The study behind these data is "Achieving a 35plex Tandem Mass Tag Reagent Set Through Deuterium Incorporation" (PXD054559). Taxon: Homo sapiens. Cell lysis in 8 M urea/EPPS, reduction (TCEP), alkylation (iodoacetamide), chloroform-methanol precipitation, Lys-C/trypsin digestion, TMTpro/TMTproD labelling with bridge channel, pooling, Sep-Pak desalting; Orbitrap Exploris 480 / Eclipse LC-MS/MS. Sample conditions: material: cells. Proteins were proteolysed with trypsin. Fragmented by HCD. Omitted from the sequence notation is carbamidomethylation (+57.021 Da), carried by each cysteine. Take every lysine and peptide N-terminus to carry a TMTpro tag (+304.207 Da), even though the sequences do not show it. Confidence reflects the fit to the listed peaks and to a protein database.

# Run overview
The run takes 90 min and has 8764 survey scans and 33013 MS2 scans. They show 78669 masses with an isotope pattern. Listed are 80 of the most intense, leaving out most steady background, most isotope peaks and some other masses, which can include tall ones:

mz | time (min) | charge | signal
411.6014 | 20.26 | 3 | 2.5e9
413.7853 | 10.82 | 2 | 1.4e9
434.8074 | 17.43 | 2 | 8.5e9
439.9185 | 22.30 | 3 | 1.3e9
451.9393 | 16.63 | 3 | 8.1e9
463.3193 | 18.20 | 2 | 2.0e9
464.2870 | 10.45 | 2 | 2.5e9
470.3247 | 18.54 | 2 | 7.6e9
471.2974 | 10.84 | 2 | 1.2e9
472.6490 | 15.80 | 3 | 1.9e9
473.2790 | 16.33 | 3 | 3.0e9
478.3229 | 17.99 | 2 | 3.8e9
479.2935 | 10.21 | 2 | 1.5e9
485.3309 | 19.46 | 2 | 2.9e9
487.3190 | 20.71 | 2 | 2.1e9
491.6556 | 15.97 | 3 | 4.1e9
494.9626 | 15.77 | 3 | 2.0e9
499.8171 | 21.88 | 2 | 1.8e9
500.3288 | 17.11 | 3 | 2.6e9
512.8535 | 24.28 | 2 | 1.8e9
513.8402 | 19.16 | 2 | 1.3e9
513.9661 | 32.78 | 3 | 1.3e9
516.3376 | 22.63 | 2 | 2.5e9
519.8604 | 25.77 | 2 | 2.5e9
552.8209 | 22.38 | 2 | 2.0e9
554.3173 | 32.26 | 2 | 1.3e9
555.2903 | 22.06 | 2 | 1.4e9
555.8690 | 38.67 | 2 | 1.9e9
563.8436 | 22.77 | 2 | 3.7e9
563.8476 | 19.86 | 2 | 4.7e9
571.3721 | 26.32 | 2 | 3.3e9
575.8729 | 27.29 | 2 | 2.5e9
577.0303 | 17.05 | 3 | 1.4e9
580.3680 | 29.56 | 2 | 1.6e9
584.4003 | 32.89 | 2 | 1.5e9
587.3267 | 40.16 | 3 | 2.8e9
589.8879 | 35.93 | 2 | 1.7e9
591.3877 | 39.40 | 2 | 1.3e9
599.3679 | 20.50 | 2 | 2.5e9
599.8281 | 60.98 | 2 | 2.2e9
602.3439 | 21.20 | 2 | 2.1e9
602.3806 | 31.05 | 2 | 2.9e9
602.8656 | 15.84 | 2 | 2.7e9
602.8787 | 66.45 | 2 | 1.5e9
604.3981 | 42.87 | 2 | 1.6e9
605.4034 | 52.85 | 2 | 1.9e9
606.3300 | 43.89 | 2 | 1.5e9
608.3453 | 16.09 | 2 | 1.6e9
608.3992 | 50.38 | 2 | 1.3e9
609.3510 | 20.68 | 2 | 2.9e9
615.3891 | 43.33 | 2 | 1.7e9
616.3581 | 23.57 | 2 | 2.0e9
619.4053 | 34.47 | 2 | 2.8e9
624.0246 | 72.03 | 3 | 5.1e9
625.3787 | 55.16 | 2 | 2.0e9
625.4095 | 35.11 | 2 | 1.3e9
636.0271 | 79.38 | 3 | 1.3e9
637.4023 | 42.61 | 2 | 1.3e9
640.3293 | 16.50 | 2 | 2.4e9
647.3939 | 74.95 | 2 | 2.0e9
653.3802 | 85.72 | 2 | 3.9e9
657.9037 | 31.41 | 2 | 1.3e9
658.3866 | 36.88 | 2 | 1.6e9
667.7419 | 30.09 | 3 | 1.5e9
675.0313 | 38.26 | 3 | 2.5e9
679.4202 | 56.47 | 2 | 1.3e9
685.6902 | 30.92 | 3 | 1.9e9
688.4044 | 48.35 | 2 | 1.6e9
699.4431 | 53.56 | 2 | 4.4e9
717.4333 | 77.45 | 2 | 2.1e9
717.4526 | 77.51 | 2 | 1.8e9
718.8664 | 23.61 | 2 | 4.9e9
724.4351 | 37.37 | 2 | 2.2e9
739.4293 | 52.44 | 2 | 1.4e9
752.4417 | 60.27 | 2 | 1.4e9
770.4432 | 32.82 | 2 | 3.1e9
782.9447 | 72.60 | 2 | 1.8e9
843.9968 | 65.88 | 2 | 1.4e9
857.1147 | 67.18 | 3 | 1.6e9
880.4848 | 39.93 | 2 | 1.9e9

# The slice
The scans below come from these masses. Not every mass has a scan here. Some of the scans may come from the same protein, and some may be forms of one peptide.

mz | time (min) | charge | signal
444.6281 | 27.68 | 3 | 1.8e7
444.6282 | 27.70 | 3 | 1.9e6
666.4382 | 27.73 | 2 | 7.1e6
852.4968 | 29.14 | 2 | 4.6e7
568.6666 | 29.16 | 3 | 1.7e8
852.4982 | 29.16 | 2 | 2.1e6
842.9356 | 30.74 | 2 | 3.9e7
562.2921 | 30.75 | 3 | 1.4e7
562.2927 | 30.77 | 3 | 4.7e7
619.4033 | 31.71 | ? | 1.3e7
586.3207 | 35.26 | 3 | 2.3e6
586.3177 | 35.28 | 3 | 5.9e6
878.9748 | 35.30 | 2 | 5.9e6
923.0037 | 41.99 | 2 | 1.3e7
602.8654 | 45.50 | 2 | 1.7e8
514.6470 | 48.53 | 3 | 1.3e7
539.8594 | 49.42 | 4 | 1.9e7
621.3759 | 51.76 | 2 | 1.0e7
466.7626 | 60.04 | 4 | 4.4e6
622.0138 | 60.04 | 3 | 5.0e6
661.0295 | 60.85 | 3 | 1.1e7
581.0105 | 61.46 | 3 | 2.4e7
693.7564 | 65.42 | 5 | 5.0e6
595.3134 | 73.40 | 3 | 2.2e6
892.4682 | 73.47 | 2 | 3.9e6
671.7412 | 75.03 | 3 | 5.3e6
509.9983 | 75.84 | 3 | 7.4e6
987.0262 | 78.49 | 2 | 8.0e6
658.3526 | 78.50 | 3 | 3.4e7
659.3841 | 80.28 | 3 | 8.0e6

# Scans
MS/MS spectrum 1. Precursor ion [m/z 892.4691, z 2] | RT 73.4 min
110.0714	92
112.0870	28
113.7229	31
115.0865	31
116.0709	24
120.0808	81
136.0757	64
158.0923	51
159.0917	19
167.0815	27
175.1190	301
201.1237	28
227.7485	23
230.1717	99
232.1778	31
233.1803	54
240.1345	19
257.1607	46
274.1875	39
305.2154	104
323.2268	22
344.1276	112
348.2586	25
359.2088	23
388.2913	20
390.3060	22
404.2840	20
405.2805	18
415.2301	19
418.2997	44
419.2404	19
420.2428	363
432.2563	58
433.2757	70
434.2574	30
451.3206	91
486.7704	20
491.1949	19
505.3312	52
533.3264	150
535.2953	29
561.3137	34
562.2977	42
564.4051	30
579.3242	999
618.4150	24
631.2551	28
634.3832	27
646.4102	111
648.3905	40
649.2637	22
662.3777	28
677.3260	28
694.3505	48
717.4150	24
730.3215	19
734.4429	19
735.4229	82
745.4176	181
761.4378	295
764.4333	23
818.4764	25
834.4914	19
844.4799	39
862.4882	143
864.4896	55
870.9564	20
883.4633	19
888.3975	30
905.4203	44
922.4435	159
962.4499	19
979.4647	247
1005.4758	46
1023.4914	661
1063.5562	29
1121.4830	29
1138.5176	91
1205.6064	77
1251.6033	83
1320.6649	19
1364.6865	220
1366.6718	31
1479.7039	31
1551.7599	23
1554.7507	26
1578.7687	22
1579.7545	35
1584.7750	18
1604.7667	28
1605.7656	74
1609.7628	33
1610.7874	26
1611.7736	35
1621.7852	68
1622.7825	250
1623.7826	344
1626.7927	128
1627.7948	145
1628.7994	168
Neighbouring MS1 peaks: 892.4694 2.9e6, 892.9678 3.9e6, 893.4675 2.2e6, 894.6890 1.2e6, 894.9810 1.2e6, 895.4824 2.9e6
Interpretation: DIIDTPMDFGTVR
Conf.: confident
Annotated peaks: y5 579.3242, y9 1023.4914, b1 420.2428, y1 175.1190, b4 761.4378, y12 1364.6865, y8 922.4435, b2 533.3264, b5 862.4882, PMD internal 344.1276, b3 646.4102, whole tag 305.2154, y10 1138.5176, y11 1251.6033, immonium F 120.0808, b8 1205.6064, y4 432.2563, a2 505.3312, y1-NH3 158.0923, y6 694.3505, y2-NH3 257.1607, y9-H2O 1005.4758, y8-NH3 905.4203, y5-NH3 562.2977, b5-H2O 844.4799, y2 274.1875, y5-H2O 561.3137, y10-NH3 1121.4830, y6-NH3 677.3260, immonium R-NH3 112.0870, TV internal 201.1237, a3 618.4150, PMDFGT internal 649.2637, y4-NH3 415.2301, PMDF internal 491.1949, a5 834.4914, precursor-H2O²⁺ 883.4633

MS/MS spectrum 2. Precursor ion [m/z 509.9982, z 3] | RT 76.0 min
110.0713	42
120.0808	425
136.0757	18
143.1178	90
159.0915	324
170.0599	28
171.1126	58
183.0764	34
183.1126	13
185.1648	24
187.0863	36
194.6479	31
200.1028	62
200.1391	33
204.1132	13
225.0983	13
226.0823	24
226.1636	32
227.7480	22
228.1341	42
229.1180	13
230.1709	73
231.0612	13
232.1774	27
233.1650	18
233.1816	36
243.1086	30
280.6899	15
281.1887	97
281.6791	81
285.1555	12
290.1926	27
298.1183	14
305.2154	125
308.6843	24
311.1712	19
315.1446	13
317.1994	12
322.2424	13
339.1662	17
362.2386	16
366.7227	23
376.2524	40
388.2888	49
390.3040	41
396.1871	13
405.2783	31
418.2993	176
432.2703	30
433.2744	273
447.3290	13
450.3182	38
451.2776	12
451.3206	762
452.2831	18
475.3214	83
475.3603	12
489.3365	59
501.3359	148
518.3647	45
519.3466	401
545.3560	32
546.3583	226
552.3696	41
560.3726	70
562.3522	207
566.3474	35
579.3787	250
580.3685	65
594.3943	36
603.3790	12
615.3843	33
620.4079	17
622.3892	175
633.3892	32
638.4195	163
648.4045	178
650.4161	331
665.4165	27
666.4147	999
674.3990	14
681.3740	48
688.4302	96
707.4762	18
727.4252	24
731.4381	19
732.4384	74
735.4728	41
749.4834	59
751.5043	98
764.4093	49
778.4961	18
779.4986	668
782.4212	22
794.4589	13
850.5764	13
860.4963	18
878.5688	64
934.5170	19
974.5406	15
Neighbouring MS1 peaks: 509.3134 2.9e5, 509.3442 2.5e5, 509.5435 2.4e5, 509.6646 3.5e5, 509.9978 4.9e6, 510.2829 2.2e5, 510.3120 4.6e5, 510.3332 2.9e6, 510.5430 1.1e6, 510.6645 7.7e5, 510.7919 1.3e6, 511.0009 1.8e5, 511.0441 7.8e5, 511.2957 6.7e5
Interpretation: LTFLVAQK
Conf.: confident
Annotated peaks: b3 666.4147, y1 451.3206, b4 779.4986, immonium F 120.0808, b2 519.3466, y3 650.4161, y2 579.3787, y2-NH3 562.3522, b3-H2O 648.4045, b1 418.2993, a3 638.4195, b2-H2O 501.3359, whole tag 305.2154, a4 751.5043, VA-CO internal 143.1178, y2-NH3²⁺ 281.6791, b5 878.5688, AQ internal 200.1028, y4 749.4834, VA internal 171.1126, a1 390.3040, y1²⁺ 226.1636, y3-NH3 633.3892, y2²⁺ 290.1926, a5 850.5764, y3-NH3²⁺ 317.1994

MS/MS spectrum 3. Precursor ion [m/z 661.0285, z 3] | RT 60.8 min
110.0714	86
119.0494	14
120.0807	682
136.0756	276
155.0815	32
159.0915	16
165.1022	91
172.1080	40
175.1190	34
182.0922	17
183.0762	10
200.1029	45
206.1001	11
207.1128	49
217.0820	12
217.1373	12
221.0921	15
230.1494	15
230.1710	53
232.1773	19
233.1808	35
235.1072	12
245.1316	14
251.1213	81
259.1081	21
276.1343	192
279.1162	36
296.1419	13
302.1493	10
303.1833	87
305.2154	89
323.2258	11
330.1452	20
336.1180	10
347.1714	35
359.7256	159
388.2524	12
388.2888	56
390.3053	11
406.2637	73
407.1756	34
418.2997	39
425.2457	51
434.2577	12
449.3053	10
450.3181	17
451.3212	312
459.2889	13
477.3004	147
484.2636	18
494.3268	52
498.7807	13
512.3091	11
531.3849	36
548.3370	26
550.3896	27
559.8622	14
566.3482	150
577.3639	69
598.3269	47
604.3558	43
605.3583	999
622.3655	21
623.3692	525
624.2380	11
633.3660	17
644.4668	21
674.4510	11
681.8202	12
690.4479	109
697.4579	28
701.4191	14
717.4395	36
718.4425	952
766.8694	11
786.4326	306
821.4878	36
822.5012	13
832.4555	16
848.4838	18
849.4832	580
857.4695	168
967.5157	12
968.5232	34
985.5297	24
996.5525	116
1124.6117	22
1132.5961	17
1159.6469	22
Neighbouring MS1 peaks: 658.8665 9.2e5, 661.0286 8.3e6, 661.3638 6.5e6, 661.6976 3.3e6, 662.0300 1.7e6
Interpretation: TAQIMFQAYGDK
Conf.: confident
Annotated peaks: b3 605.3583, b4 718.4425, immonium F 120.0807, b5 849.4832, y3 623.3692, y1 451.3212, y4 786.4326, immonium Y 136.0756, FQ internal 276.1343, y5 857.4695, y2 566.3482, b2 477.3004, b6 996.5525, a4 690.4479, whole tag 305.2154, y3-H2O²⁺ 303.1833, MF-CO internal 251.1213, b1 406.2637, a3 577.3639, AY-CO internal 207.1128, AQ internal 200.1029, AQ-CO internal 172.1080, MF internal 279.1162, a5 821.4878, FQA internal 347.1714, MFQ internal 407.1756, y2-H2O 548.3370, y6 985.5297, b7 1124.6117, y6-H2O²⁺ 484.2636, y7 1132.5961, b5-NH3 832.4555, YG internal 221.0921, b4-NH3 701.4191, IM internal 245.1316, b2-H2O 459.2889, IM-CO internal 217.1373, AY internal 235.1072, y6-H2O 967.5157, a2 449.3053, YGD internal 336.1180

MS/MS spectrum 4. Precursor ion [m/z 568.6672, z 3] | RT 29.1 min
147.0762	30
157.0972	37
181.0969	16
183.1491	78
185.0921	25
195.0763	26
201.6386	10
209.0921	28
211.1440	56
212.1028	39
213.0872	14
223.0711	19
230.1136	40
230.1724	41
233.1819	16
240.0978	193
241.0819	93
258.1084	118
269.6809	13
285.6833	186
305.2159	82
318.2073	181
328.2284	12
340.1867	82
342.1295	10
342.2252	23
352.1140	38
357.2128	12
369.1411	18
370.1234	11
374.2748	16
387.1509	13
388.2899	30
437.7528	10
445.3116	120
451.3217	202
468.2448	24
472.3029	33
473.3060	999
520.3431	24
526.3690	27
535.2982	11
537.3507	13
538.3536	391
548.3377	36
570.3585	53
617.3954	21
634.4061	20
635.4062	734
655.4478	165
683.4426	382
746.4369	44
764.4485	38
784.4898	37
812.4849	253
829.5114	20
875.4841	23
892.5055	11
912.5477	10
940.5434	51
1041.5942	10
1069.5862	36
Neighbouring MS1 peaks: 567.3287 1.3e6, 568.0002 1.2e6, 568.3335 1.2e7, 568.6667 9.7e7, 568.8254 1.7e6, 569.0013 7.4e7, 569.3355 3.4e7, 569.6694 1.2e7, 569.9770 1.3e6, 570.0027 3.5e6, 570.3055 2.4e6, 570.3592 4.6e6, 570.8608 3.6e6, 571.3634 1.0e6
Interpretation: PAPIEQEPSK
Conf.: confident
Annotated peaks: b2 473.3060, y3 635.4062, y2 538.3536, b4 683.4426, b5 812.4849, y1 451.3217, EQ-H2O internal 240.0978, y3²⁺ 318.2073, a4 655.4478, a2 445.3116, EQ internal 258.1084, PIE internal 340.1867, whole tag 305.2159, PI-CO internal 183.1491, PI internal 211.1440, b3 570.3585, b6 940.5434, y4-H2O 746.4369, EQ-CO internal 230.1136, y4 764.4485, a5 784.4898, PS-CO internal 157.0972, b7 1069.5862, PS internal 185.0921, PIEQ internal 468.2448, y2-H2O 520.3431, y5-NH3 875.4841, y3-H2O 617.3954, EQE-H2O internal 369.1411, a1 374.2748, y2²⁺ 269.6809, EQE internal 387.1509, y5 892.5055, a7 1041.5942, y5-H2O²⁺ 437.7528, a6 912.5477

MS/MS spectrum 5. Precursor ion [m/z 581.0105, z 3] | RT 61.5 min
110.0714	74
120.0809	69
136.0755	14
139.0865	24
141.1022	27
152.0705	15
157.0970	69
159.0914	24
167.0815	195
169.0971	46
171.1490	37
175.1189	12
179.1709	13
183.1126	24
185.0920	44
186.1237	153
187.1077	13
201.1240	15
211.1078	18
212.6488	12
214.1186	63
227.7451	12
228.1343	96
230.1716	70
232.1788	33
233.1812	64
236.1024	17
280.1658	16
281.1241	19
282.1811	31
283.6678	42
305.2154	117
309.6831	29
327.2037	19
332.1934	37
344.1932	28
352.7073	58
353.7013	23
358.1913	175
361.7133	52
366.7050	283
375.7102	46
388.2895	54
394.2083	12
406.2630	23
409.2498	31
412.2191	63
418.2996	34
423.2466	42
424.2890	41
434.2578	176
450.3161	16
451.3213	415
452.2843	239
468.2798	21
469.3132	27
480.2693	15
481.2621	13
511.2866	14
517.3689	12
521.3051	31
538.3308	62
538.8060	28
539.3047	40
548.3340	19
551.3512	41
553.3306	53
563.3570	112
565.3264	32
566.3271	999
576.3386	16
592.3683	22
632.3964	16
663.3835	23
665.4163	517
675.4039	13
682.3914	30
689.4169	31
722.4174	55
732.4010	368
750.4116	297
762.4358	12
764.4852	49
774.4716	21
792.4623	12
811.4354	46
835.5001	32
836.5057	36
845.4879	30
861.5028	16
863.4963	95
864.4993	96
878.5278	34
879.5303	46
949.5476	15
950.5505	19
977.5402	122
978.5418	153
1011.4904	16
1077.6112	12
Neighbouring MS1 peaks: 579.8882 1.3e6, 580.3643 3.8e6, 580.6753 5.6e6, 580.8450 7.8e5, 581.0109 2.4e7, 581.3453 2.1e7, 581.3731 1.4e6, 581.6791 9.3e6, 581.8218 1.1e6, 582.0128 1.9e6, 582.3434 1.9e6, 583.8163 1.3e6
Interpretation: FNPSLNVVDK
Conf.: confident
Annotated peaks: b2 566.3271, y3 665.4163, y1 451.3213, b4-H2O 732.4010, b4 750.4116, b1 452.2843, PS-H2O internal 167.0815, NV-CO internal 186.1237, b6 977.5402, whole tag 305.2154, LN internal 228.1343, b5 M+1 864.4993, b5 863.4963, immonium F 120.0809, PS-CO internal 157.0970, NV internal 214.1186, NPSL internal 412.2191, a2 538.3308, a4 722.4174, y4 764.4852, PS internal 185.0920, a1 424.2890, y5 878.5278, a5 835.5001, b5-H2O 845.4879, SL-H2O internal 183.1126, b3 663.3835, y2-H2O 548.3340, LNV internal 327.2037, y5-NH3 861.5028, SL internal 201.1240, a6 949.5476, PSLNV internal 511.2866

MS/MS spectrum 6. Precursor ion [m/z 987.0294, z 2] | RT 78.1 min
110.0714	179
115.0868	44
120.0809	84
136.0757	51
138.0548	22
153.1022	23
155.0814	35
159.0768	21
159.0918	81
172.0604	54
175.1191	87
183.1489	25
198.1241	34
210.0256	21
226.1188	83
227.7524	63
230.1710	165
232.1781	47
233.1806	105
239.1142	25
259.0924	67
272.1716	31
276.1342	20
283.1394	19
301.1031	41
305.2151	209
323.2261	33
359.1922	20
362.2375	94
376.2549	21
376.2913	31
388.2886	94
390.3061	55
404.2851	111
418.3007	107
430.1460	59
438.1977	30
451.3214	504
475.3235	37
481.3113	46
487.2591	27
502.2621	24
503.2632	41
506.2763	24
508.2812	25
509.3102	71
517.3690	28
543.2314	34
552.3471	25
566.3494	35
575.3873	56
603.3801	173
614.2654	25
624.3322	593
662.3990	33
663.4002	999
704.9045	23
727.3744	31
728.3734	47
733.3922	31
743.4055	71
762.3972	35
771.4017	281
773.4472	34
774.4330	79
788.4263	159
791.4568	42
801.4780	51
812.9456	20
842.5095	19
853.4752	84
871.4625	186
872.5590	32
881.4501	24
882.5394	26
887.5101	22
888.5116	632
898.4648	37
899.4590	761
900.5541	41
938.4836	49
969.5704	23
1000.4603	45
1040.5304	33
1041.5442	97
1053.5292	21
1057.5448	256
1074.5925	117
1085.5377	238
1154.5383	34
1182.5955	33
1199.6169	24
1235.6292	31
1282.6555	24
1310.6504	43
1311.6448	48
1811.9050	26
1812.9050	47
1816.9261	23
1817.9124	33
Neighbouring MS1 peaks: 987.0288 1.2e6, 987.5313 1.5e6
Interpretation: GFDFQWPQPDK
Conf.: confident
Annotated peaks: y3 663.4002, b5 899.4590, y5 888.5116, b3 624.3322, y1 451.3214, b4 771.4017, a6 1057.5448, b6 1085.5377, whole tag 305.2151, a5 871.4625, y6 1074.5925, b1 362.2375, immonium F 120.0809, PQ internal 226.1188, immonium W 159.0918, y4-NH3 774.4330, a4 743.4055, b2 509.3102, b8 M+1 1311.6448, a2 481.3113, b8 1310.6504, y4 791.4568, y2 566.3494, y4-H2O 773.4472, PQ-CO internal 198.1241, b7 1182.5955, PQPD internal 438.1977, b5-H2O 881.4501, a8 1282.6555, FQ internal 276.1342

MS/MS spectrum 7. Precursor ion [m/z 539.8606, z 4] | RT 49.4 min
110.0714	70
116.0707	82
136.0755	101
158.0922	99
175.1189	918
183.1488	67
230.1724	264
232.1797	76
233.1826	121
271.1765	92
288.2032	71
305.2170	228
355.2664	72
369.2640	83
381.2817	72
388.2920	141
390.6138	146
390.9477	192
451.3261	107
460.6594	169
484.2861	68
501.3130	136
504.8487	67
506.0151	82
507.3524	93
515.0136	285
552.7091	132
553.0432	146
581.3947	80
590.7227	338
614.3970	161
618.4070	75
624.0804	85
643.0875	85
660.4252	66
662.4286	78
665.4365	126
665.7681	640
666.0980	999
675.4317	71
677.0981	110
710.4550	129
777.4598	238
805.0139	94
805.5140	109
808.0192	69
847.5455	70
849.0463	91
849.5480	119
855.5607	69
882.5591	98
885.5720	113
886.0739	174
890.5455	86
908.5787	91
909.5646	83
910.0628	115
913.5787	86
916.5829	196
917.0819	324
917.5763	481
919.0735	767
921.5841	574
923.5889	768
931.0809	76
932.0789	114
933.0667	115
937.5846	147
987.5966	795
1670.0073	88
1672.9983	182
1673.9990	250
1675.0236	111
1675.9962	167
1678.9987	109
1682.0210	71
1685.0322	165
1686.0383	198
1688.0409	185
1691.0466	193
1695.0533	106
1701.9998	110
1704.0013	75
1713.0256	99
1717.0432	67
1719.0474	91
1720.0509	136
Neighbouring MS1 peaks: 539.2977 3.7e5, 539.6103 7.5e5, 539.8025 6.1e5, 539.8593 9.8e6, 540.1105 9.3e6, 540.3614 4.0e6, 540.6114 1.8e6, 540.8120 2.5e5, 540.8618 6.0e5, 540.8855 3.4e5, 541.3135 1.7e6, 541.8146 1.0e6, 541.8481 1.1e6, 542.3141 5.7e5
Interpretation: KKPIYINVIR
Conf.: confident
Annotated peaks: y1 175.1189, y8 987.5966, b7³⁺ 590.7227, b5³⁺ 515.0136, y6 777.4598, whole tag 305.2170, b2³⁺ M+1 390.9477, b7²⁺ M+1 886.0739, b4³⁺ 460.6594, y5 614.3970, b6³⁺ M+1 553.0432, b2³⁺ 390.6138, y4 501.3130, b6³⁺ 552.7091, y9²⁺ 710.4550, b7²⁺ 885.5720, immonium Y 136.0755, y1-NH3 158.0922, y2-NH3 271.1765, y7 890.5455, b1²⁺ 369.2640, y2 288.2032, y4-NH3 484.2861

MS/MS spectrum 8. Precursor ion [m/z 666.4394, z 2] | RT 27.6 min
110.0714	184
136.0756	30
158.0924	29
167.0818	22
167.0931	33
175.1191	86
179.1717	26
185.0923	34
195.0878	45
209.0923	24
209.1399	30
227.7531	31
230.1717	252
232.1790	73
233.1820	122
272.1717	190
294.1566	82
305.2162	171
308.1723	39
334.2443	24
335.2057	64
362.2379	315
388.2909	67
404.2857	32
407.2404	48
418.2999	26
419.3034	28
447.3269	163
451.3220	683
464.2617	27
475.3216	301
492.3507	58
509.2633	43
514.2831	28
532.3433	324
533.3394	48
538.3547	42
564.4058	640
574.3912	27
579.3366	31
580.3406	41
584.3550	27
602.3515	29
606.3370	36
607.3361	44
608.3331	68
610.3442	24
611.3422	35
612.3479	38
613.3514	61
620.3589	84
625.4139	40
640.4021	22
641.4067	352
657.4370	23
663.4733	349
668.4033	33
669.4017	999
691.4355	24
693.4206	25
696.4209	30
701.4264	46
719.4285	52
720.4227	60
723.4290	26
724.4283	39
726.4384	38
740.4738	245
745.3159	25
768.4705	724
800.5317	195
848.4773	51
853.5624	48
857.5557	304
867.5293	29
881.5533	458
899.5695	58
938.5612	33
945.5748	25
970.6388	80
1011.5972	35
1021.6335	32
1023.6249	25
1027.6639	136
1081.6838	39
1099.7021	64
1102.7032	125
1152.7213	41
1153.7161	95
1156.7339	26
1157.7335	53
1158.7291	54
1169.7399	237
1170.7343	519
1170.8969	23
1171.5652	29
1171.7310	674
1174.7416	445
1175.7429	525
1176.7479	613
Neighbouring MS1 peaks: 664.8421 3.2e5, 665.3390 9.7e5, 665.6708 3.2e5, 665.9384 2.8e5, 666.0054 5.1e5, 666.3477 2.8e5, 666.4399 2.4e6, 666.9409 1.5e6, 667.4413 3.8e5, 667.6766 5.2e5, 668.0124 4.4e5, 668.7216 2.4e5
Interpretation: GIGHVIK
Conf.: confident
Annotated peaks: b4 669.4017, b5 768.4705, y1 451.3220, y2 564.4058, b6 881.5533, a4 641.4067, y3 663.4733, b3 532.3433, b1 362.2379, y5 857.5557, b2 475.3216, a5 740.4738, y4 800.5317, immonium H 110.0714, whole tag 305.2162, a2 447.3269, GHV internal 294.1566, y6 970.6388, b4²⁺ 335.2057, IGHV internal 407.2404, a6 853.5624, GH internal 195.0878, IGH internal 308.1723, GH-CO internal 167.0931, a1 334.2443, precursor-H2O²⁺ 657.4370

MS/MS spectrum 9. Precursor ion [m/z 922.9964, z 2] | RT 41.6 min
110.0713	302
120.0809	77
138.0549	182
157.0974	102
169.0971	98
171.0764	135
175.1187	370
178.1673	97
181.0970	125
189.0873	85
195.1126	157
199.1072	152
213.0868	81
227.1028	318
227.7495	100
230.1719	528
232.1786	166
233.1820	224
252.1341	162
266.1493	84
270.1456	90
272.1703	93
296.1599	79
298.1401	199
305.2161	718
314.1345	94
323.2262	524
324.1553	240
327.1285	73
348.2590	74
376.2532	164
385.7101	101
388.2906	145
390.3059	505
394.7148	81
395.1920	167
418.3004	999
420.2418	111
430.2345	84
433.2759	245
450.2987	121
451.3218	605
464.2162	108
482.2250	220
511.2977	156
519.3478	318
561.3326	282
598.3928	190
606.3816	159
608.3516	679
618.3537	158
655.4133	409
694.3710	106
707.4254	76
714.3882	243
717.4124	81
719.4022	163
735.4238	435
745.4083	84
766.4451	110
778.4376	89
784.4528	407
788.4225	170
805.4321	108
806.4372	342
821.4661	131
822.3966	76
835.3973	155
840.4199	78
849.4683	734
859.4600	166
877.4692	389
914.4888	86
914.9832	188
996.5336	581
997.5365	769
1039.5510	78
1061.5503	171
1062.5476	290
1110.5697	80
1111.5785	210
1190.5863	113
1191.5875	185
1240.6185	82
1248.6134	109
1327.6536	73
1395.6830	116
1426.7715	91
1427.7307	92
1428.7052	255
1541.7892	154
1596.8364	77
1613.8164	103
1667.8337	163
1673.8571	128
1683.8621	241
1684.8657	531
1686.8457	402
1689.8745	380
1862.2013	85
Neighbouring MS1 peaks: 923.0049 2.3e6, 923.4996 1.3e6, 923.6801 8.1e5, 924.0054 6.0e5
Interpretation: ITSENPDEGFK
Conf.: confident
Annotated peaks: b1 418.3004, b5 849.4683, whole tag 305.2161, y1 451.3218, y6 996.5336, a1 390.3059, b4 735.4238, y3 655.4133, y4 784.4528, b2 519.3478, y2 598.3928, precursor-NH3²⁺ M+1 914.9832, b7 1061.5503, b3 606.3816, b8 1190.5863, y4-H2O 766.4451, precursor-NH3²⁺ 914.4888, b4-H2O 717.4124, y7 1110.5697, immonium F 120.0809, a4 707.4254, NPD internal 327.1285

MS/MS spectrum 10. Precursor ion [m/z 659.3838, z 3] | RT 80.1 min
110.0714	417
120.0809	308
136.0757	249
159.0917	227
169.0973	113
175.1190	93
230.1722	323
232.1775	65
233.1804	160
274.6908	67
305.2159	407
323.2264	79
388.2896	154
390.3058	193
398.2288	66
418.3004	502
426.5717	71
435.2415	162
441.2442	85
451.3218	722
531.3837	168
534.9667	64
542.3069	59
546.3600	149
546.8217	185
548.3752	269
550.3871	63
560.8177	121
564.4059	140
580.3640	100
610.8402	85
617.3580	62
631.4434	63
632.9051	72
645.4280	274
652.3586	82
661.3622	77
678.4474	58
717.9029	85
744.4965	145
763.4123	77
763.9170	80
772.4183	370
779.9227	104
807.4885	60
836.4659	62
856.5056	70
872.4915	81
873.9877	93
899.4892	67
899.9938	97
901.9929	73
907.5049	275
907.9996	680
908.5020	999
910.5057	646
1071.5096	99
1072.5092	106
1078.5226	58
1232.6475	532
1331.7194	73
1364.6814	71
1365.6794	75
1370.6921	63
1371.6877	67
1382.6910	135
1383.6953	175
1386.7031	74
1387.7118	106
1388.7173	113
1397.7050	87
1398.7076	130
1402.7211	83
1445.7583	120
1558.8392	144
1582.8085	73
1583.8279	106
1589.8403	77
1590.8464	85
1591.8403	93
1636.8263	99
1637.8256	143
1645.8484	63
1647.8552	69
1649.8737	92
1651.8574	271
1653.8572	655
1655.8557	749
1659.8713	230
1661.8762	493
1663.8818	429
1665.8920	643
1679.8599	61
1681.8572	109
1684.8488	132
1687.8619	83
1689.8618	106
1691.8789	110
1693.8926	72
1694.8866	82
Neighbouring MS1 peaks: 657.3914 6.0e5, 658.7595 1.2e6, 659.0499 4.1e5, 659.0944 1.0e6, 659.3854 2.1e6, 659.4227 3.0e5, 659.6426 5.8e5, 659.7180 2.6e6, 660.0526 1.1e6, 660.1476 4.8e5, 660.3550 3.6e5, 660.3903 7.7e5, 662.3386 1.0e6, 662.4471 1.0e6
Interpretation: ILNVPQELYEK plus a sodium ion in place of a proton (+21.982 Da), site not determined
Conf.: fairly confident
Annotated peaks: y1 451.3218, y7 1232.6475, b1 418.3004, whole tag 305.2159, b3 645.4280, immonium Y 136.0757, a1 390.3058, b2 531.3837, b4 744.4965, y10 1558.8392, y9 1445.7583, y10²⁺ 779.9227, y2 580.3640, y8 1331.7194, y4 856.5056

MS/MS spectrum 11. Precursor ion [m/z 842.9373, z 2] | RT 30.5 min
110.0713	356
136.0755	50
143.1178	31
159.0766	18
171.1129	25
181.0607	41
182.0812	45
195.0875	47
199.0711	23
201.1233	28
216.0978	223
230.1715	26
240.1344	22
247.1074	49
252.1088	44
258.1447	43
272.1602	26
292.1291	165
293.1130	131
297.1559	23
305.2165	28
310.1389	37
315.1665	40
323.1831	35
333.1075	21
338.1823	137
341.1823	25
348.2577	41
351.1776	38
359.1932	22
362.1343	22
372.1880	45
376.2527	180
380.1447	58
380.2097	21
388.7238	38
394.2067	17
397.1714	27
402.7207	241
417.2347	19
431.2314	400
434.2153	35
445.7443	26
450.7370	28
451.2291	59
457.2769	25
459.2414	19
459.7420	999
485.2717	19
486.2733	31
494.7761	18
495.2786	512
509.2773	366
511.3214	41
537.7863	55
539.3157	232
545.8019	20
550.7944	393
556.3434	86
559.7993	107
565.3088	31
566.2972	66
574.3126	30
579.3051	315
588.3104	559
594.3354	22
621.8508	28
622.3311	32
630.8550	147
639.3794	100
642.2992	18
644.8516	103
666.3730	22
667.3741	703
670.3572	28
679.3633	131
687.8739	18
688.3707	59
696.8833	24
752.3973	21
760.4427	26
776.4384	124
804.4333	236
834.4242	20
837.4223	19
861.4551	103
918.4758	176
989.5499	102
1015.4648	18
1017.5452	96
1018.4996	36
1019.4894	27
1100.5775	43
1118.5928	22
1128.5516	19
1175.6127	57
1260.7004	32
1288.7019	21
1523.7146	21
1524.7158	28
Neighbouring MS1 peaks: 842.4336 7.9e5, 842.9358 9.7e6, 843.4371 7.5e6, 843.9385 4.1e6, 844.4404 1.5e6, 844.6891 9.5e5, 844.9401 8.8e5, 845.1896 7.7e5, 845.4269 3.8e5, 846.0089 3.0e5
Interpretation: AYQHGGVTGLSQY
Conf.: confident
Annotated peaks: b6²⁺ 459.7420, b3 667.3741, b9²⁺ 588.3104, b8-H2O²⁺ 550.7944, b7²⁺ 509.2773, immonium H 110.0713, b9-H2O²⁺ 579.3051, b4 804.4333, b2 539.3157, SQ internal 216.0978, b1 376.2527, b6 918.4758, y2-H2O 292.1291, b11-H2O²⁺ 679.3633, y2-NH3 293.1130, a4 776.4384, b8²⁺ 559.7993, b10²⁺ 644.8516, b5 861.4551, a7 989.5499, a3 639.3794, b7 1017.5452, b6-NH3²⁺ 451.2291, b11²⁺ 688.3707, y3-NH3 380.1447, b9 1175.6127, immonium Y 136.0755, HG internal 195.0875, y1 182.0812, HGG internal 252.1088, b8-H2O 1100.5775, GVT internal 258.1447, a2 511.3214, a1 348.2577, GGVT internal 315.1665, HGGV internal 351.1776, y2 310.1389, y10 1018.4996, a10 1260.7004, GL-CO internal 143.1178, whole tag 305.2165, VT internal 201.1233, b6-H2O²⁺ 450.7370, y3 397.1714, TGL internal 272.1602, GL internal 171.1129, b8 1118.5928, GVT-H2O internal 240.1344, TGLS internal 359.1932, b12²⁺ 752.3973, b10 1288.7019, precursor-NH3²⁺ 834.4242, y11-H2O 1128.5516, TG internal 159.0766

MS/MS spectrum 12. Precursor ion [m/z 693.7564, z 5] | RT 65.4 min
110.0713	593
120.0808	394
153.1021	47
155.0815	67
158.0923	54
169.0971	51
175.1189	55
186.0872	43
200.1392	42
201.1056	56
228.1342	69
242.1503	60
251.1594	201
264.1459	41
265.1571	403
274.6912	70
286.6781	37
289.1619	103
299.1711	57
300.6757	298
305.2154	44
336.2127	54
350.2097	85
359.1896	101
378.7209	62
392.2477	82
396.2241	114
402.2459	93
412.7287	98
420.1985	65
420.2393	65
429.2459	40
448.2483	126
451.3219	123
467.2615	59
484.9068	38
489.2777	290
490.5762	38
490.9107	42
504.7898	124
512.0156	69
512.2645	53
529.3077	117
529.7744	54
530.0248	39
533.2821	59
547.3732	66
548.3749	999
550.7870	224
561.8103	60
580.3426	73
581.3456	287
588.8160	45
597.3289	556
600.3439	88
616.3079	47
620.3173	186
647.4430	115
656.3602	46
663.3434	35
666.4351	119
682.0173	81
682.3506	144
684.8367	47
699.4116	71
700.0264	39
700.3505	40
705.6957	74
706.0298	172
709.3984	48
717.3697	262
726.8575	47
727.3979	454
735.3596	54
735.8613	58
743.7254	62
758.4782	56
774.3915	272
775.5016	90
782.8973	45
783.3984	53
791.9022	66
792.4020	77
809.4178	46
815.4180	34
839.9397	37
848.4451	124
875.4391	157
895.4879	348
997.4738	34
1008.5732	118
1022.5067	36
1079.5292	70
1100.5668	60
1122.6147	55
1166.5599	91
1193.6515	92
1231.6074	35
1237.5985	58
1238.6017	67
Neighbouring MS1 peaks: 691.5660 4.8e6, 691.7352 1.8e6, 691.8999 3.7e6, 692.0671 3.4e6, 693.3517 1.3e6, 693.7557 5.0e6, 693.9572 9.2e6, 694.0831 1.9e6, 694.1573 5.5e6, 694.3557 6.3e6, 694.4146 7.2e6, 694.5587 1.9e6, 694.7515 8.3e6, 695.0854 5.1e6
Interpretation: SHAVGTAGDMHTLLPGHGALASGFTGPMSLGGR
Conf.: confident
Annotated peaks: immonium H 110.0713, b2²⁺ 265.1571, immonium F 120.0808, b3²⁺ 300.6757, y5 489.2777, y8 774.3915, y7 717.3697, b9²⁺ 550.7870, y6 620.3173, b19³⁺ M+1 706.0298, y9 875.4391, b18³⁺ M+1 682.3506, b14²⁺ 848.4451, b2 529.3077, y3 289.1619, y7²⁺ 359.1896, y4 402.2459, y12 1166.5599, b3 600.3439, b4²⁺ 350.2097, b1 392.2477, b18³⁺ 682.0173, b13²⁺ M+1 792.4020, b19³⁺ 705.6957, b4 699.4116, y11 1079.5292, AVG internal 228.1342, y13 M+1 1238.6017, PG internal 155.0815, b13²⁺ 791.9022, b6-H2O²⁺ 420.2393, PGHGA internal 420.1985, b5²⁺ 378.7209, GAL internal 242.1503, b9 1100.5668, PGHGAL internal 533.2821, b12²⁺ M+1 735.8613, y13 1237.5985, y1 175.1189, b12²⁺ 735.3596, y1-NH3 158.0923, b13-H2O²⁺ M+1 783.3984, b11²⁺ 684.8367, b10²⁺ 616.3079, b13-H2O²⁺ 782.8973, whole tag 305.2154, b12³⁺ M+1 490.9107, y7-NH3 700.3505, b6²⁺ 429.2459, b12³⁺ 490.5762, y10 1022.5067, b10 1231.6074

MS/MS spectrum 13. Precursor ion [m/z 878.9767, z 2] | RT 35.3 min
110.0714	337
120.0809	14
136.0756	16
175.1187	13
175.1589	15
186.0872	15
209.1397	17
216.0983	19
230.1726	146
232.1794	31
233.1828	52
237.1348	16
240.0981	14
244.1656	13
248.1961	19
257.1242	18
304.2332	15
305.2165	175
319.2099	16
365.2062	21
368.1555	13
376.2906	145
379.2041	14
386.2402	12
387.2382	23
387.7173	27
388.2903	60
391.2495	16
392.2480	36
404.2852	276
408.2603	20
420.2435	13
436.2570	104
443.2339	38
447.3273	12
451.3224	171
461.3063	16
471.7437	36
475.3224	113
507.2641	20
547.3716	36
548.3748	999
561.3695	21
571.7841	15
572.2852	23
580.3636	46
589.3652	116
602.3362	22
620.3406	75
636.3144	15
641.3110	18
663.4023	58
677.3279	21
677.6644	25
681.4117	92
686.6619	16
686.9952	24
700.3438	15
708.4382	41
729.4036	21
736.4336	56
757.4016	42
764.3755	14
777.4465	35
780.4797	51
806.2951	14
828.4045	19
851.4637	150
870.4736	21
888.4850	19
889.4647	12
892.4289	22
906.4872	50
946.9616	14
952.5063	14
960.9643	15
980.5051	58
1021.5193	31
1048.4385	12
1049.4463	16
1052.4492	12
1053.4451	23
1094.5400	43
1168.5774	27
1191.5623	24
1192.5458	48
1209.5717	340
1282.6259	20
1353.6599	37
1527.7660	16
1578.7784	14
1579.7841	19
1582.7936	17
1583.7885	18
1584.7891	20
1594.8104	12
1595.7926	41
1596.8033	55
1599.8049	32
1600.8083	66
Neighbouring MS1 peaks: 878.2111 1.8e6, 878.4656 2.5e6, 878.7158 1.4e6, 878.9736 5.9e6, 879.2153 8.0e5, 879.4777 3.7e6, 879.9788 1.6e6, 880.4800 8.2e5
Interpretation: VANFDENDPK
Conf.: confident
Annotated peaks: y2 548.3748, b8 1209.5717, b1 404.2852, whole tag 305.2165, y1 451.3224, b5 851.4637, a1 376.2906, b3 589.3652, b2 475.3224, y3 663.4023, b6 980.5051, b4 736.4336, y5 906.4872, b8-NH3 1192.5458, b7 1094.5400, a4 708.4382, y9 1353.6599, y4 777.4465, y6 1021.5193, y7 1168.5774, b8-H2O 1191.5623, a3 561.3695, y8 1282.6259, y5-H2O 888.4850, AN internal 186.0872, a6 952.5063, immonium F 120.0809, a2 447.3273, y5-NH3 889.4647

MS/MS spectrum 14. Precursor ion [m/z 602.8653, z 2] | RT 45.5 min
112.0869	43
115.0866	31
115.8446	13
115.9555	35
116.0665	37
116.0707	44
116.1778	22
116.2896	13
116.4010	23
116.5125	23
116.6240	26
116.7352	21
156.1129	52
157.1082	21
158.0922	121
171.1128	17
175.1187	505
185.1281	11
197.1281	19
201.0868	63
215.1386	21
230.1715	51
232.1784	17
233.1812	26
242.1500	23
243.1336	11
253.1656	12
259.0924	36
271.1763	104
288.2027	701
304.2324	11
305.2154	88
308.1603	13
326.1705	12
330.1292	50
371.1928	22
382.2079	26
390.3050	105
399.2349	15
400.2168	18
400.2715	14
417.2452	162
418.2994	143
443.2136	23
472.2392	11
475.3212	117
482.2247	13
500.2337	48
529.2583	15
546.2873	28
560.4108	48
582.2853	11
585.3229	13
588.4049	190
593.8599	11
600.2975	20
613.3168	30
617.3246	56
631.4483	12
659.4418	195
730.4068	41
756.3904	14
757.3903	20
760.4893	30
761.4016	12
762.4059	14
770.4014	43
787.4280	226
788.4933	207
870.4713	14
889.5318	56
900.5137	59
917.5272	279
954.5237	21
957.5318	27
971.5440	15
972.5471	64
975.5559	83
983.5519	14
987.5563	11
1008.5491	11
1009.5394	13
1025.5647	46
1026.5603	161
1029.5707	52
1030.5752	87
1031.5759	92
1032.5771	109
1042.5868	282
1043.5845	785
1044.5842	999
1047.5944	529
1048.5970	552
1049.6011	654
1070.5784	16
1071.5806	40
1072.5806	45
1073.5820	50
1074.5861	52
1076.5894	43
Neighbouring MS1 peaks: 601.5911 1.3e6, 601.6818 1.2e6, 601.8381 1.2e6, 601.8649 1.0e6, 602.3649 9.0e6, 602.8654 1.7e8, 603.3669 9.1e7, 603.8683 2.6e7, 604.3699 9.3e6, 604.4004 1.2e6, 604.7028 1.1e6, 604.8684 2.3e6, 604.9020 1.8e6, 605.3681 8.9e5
Interpretation: IGLAEEIR
Conf.: confident
Annotated peaks: y2 288.2027, y1 175.1187, b6 917.5272, y7 787.4280, b5 788.4933, b4 659.4418, b3 588.4049, y3 417.2452, b1 418.2994, y1-NH3 158.0922, b2 475.3212, a1 390.3050, y2-NH3 271.1763, whole tag 305.2154, a6 889.5318, y5 617.3246, AEE internal 330.1292, a3 560.4108, y7-NH3 770.4014, immonium R-NH3 112.0869, y6 730.4068, a5 760.4893, y4 546.2873, GLA internal 242.1500, LAEE internal 443.2136, GLAE internal 371.1928, y1-H2O 157.1082, y5-NH3 600.2975, y3-NH3 400.2168, y4-NH3 529.2583, y3-H2O 399.2349, a4 631.4483, precursor-H2O²⁺ 593.8599

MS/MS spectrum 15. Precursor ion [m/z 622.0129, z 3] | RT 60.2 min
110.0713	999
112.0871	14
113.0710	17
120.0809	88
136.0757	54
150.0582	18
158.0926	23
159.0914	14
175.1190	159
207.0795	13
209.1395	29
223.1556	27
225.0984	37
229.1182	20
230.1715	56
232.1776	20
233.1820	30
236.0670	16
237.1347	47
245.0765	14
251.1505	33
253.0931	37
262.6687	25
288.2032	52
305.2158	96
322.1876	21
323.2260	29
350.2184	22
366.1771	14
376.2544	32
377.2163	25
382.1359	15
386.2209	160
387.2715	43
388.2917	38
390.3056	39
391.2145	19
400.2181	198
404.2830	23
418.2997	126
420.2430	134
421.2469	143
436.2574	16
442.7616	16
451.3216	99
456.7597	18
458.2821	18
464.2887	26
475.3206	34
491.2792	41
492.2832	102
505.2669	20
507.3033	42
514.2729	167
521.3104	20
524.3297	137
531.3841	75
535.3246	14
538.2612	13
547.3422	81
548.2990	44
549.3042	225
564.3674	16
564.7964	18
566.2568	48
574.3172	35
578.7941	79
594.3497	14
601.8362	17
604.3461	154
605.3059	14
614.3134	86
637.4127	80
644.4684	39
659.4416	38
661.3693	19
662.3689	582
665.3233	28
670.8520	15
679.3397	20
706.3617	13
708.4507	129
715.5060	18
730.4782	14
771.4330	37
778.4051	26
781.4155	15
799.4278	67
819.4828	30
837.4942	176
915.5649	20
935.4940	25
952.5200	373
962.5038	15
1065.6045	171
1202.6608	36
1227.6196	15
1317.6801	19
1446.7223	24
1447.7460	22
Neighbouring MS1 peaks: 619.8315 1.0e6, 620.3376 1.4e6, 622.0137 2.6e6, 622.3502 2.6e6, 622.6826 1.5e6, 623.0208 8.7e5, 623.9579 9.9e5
Interpretation: IEDHLDEAIHVLR
Conf.: confident
Annotated peaks: immonium H 110.0713, b3 662.3689, y8 952.5200, b4²⁺ 400.2181, y7 837.4942, y9 1065.6045, b6²⁺ 514.2729, y1 175.1190, y4 524.3297, y6 708.4507, b1 418.2997, whole tag 305.2158, b8²⁺ 614.3134, b2 547.3422, y5 637.4127, b7²⁺ 578.7941, b4 799.4278, y2 288.2032, HV internal 237.1347, y3 387.2715, y4-NH3 507.3033, a1 390.3056, DH-CO internal 225.0984, DH internal 253.0931, a4 771.4330, y10 1202.6608, HL internal 251.1505, y7-H2O 819.4828, HV-CO internal 209.1395, HL-CO internal 223.1556, y4²⁺ 262.6687, y8-NH3 935.4940, y12 1446.7223, y1-NH3 158.0926, IHV internal 350.2184, AIH internal 322.1876, b6-H2O²⁺ 505.2669, LD internal 229.1182, y11 1317.6801, b4-H2O²⁺ 391.2145, b5²⁺ 456.7597, y10²⁺ 601.8362, b4-H2O 781.4155, b8 1227.6196, EDH internal 382.1359, b9²⁺ 670.8520, b8-H2O²⁺ 605.3059, DHL internal 366.1771, ED internal 245.0765, immonium R-NH3 112.0871

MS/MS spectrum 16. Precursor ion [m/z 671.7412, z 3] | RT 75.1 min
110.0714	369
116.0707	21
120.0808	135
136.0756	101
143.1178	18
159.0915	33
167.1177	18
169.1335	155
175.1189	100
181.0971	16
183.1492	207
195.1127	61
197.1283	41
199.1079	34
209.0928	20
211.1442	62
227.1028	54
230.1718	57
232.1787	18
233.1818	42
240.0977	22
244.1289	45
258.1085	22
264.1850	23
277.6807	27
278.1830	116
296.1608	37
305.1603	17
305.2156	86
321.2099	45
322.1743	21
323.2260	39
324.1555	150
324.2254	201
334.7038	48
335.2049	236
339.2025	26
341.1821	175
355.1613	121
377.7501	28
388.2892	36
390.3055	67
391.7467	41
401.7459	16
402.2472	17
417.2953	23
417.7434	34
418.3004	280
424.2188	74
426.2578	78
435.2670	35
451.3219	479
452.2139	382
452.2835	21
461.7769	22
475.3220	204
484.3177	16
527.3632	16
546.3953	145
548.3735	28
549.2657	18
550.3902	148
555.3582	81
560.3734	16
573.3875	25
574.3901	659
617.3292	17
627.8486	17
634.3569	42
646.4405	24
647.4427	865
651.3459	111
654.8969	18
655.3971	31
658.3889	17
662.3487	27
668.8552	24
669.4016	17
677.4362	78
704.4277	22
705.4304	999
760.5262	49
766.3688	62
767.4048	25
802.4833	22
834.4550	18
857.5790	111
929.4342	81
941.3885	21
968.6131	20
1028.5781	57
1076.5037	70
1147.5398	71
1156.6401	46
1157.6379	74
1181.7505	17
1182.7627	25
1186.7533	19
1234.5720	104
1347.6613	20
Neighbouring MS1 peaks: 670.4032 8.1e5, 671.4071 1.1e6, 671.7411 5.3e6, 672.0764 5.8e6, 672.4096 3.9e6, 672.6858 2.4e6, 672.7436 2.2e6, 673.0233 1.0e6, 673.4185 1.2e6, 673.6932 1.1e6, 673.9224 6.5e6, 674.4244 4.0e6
Interpretation: LGVMPPEQPLPVK
Conf.: confident
Annotated peaks: b4 705.4304, y3 647.4427, b3 574.3901, y1 451.3219, PPEQ internal 452.2139, b1 418.3004, PL-CO internal 183.1492, b2 475.3220, y3²⁺ 324.2254, PV-CO internal 169.1335, PPE internal 324.1555, y2 550.3902, a3 546.3953, PEQ internal 355.1613, y5 857.5790, whole tag 305.2156, a4 677.4362, a1 390.3055, PL internal 211.1442, PP internal 195.1127, b7 1028.5781, PE internal 227.1028, y4 760.5262, b8 1156.6401, PV internal 197.1283, PE-CO internal 199.1079, PPEQPL internal 662.3487, QPL internal 339.2025, EQ-H2O internal 240.0977, EQ internal 258.1085, b5 802.4833, PE-H2O internal 209.0928, y6-NH3 968.6131, y9²⁺ 654.8969, PPEQP internal 549.2657, PP-CO internal 167.1177

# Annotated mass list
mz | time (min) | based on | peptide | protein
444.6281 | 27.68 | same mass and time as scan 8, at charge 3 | GIGHVIK | UPF1
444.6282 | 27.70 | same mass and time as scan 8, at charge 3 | GIGHVIK | UPF1
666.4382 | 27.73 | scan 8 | GIGHVIK | UPF1
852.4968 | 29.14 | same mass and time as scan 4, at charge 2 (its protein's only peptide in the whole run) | PAPIEQEPSK | SARS1 (rests on one peptide)
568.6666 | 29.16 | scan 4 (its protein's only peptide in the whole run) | PAPIEQEPSK | SARS1 (rests on one peptide)
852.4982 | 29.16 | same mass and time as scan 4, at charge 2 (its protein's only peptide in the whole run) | PAPIEQEPSK | SARS1 (rests on one peptide)
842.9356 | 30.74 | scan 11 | AYQHGGVTGLSQY | UPF1
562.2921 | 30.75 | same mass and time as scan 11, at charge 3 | AYQHGGVTGLSQY | UPF1
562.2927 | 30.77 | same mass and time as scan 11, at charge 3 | AYQHGGVTGLSQY | UPF1
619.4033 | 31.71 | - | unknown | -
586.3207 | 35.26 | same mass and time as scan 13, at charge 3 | VANFDENDPK | GDI1
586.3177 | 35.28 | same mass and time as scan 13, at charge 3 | VANFDENDPK | GDI1
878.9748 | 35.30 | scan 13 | VANFDENDPK | GDI1
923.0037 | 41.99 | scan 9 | ITSENPDEGFK | ACACA (or a close relative)
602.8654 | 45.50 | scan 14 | IGLAEEIR | ACACA
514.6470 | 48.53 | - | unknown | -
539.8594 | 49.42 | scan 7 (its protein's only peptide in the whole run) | KKPIYINVIR | HS2ST1 (rests on one peptide)
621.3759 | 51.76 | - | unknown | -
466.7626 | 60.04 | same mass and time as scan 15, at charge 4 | IEDHLDEAIHVLR | TCF3
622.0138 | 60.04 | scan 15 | IEDHLDEAIHVLR | TCF3
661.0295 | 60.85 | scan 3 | TAQIMFQAYGDK | ACACA
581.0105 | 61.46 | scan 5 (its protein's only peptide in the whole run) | FNPSLNVVDK | ZDHHC13 (rests on one peptide)
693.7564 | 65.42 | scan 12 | SHAVGTAGDMHTLLPGHGALASGFTGPMSLGGR | TCF3
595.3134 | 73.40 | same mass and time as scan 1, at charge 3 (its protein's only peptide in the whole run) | DIIDTPMDFGTVR | BRWD1 (rests on one peptide)
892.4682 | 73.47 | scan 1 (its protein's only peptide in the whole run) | DIIDTPMDFGTVR | BRWD1 (rests on one peptide)
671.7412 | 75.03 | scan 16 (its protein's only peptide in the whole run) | LGVMPPEQPLPVK | INPP5F (rests on one peptide)
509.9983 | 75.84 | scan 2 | LTFLVAQK | ACACA
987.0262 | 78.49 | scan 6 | GFDFQWPQPDK | UPF1
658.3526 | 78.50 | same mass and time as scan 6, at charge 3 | GFDFQWPQPDK | UPF1
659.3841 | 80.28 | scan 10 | ILNVPQELYEK + a sodium ion in place of a proton (+21.982 Da) (site open) | ACACA

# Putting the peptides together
- Scans 2, 3, 9, 10 and 14: 5 peptides of Acetyl-CoA carboxylase 1 (ACACA, Q13085). These scans cover residues 278-288, 510-520, 1327-1334, 1553-1564 and 1724-1731 of its 2346 residues. 1 of the peptides could also come from a close relative.
- Scans 6, 8 and 11: 3 peptides of Regulator of nonsense transcripts 1 (UPF1, Q92900). These scans cover residues 387-393, 745-755 and 1117-1129 of its 1129 residues.
- Scans 12 and 15: 2 peptides of Transcription factor E2-alpha (TCF3, P15923). These scans cover residues 393-438 of its 654 residues.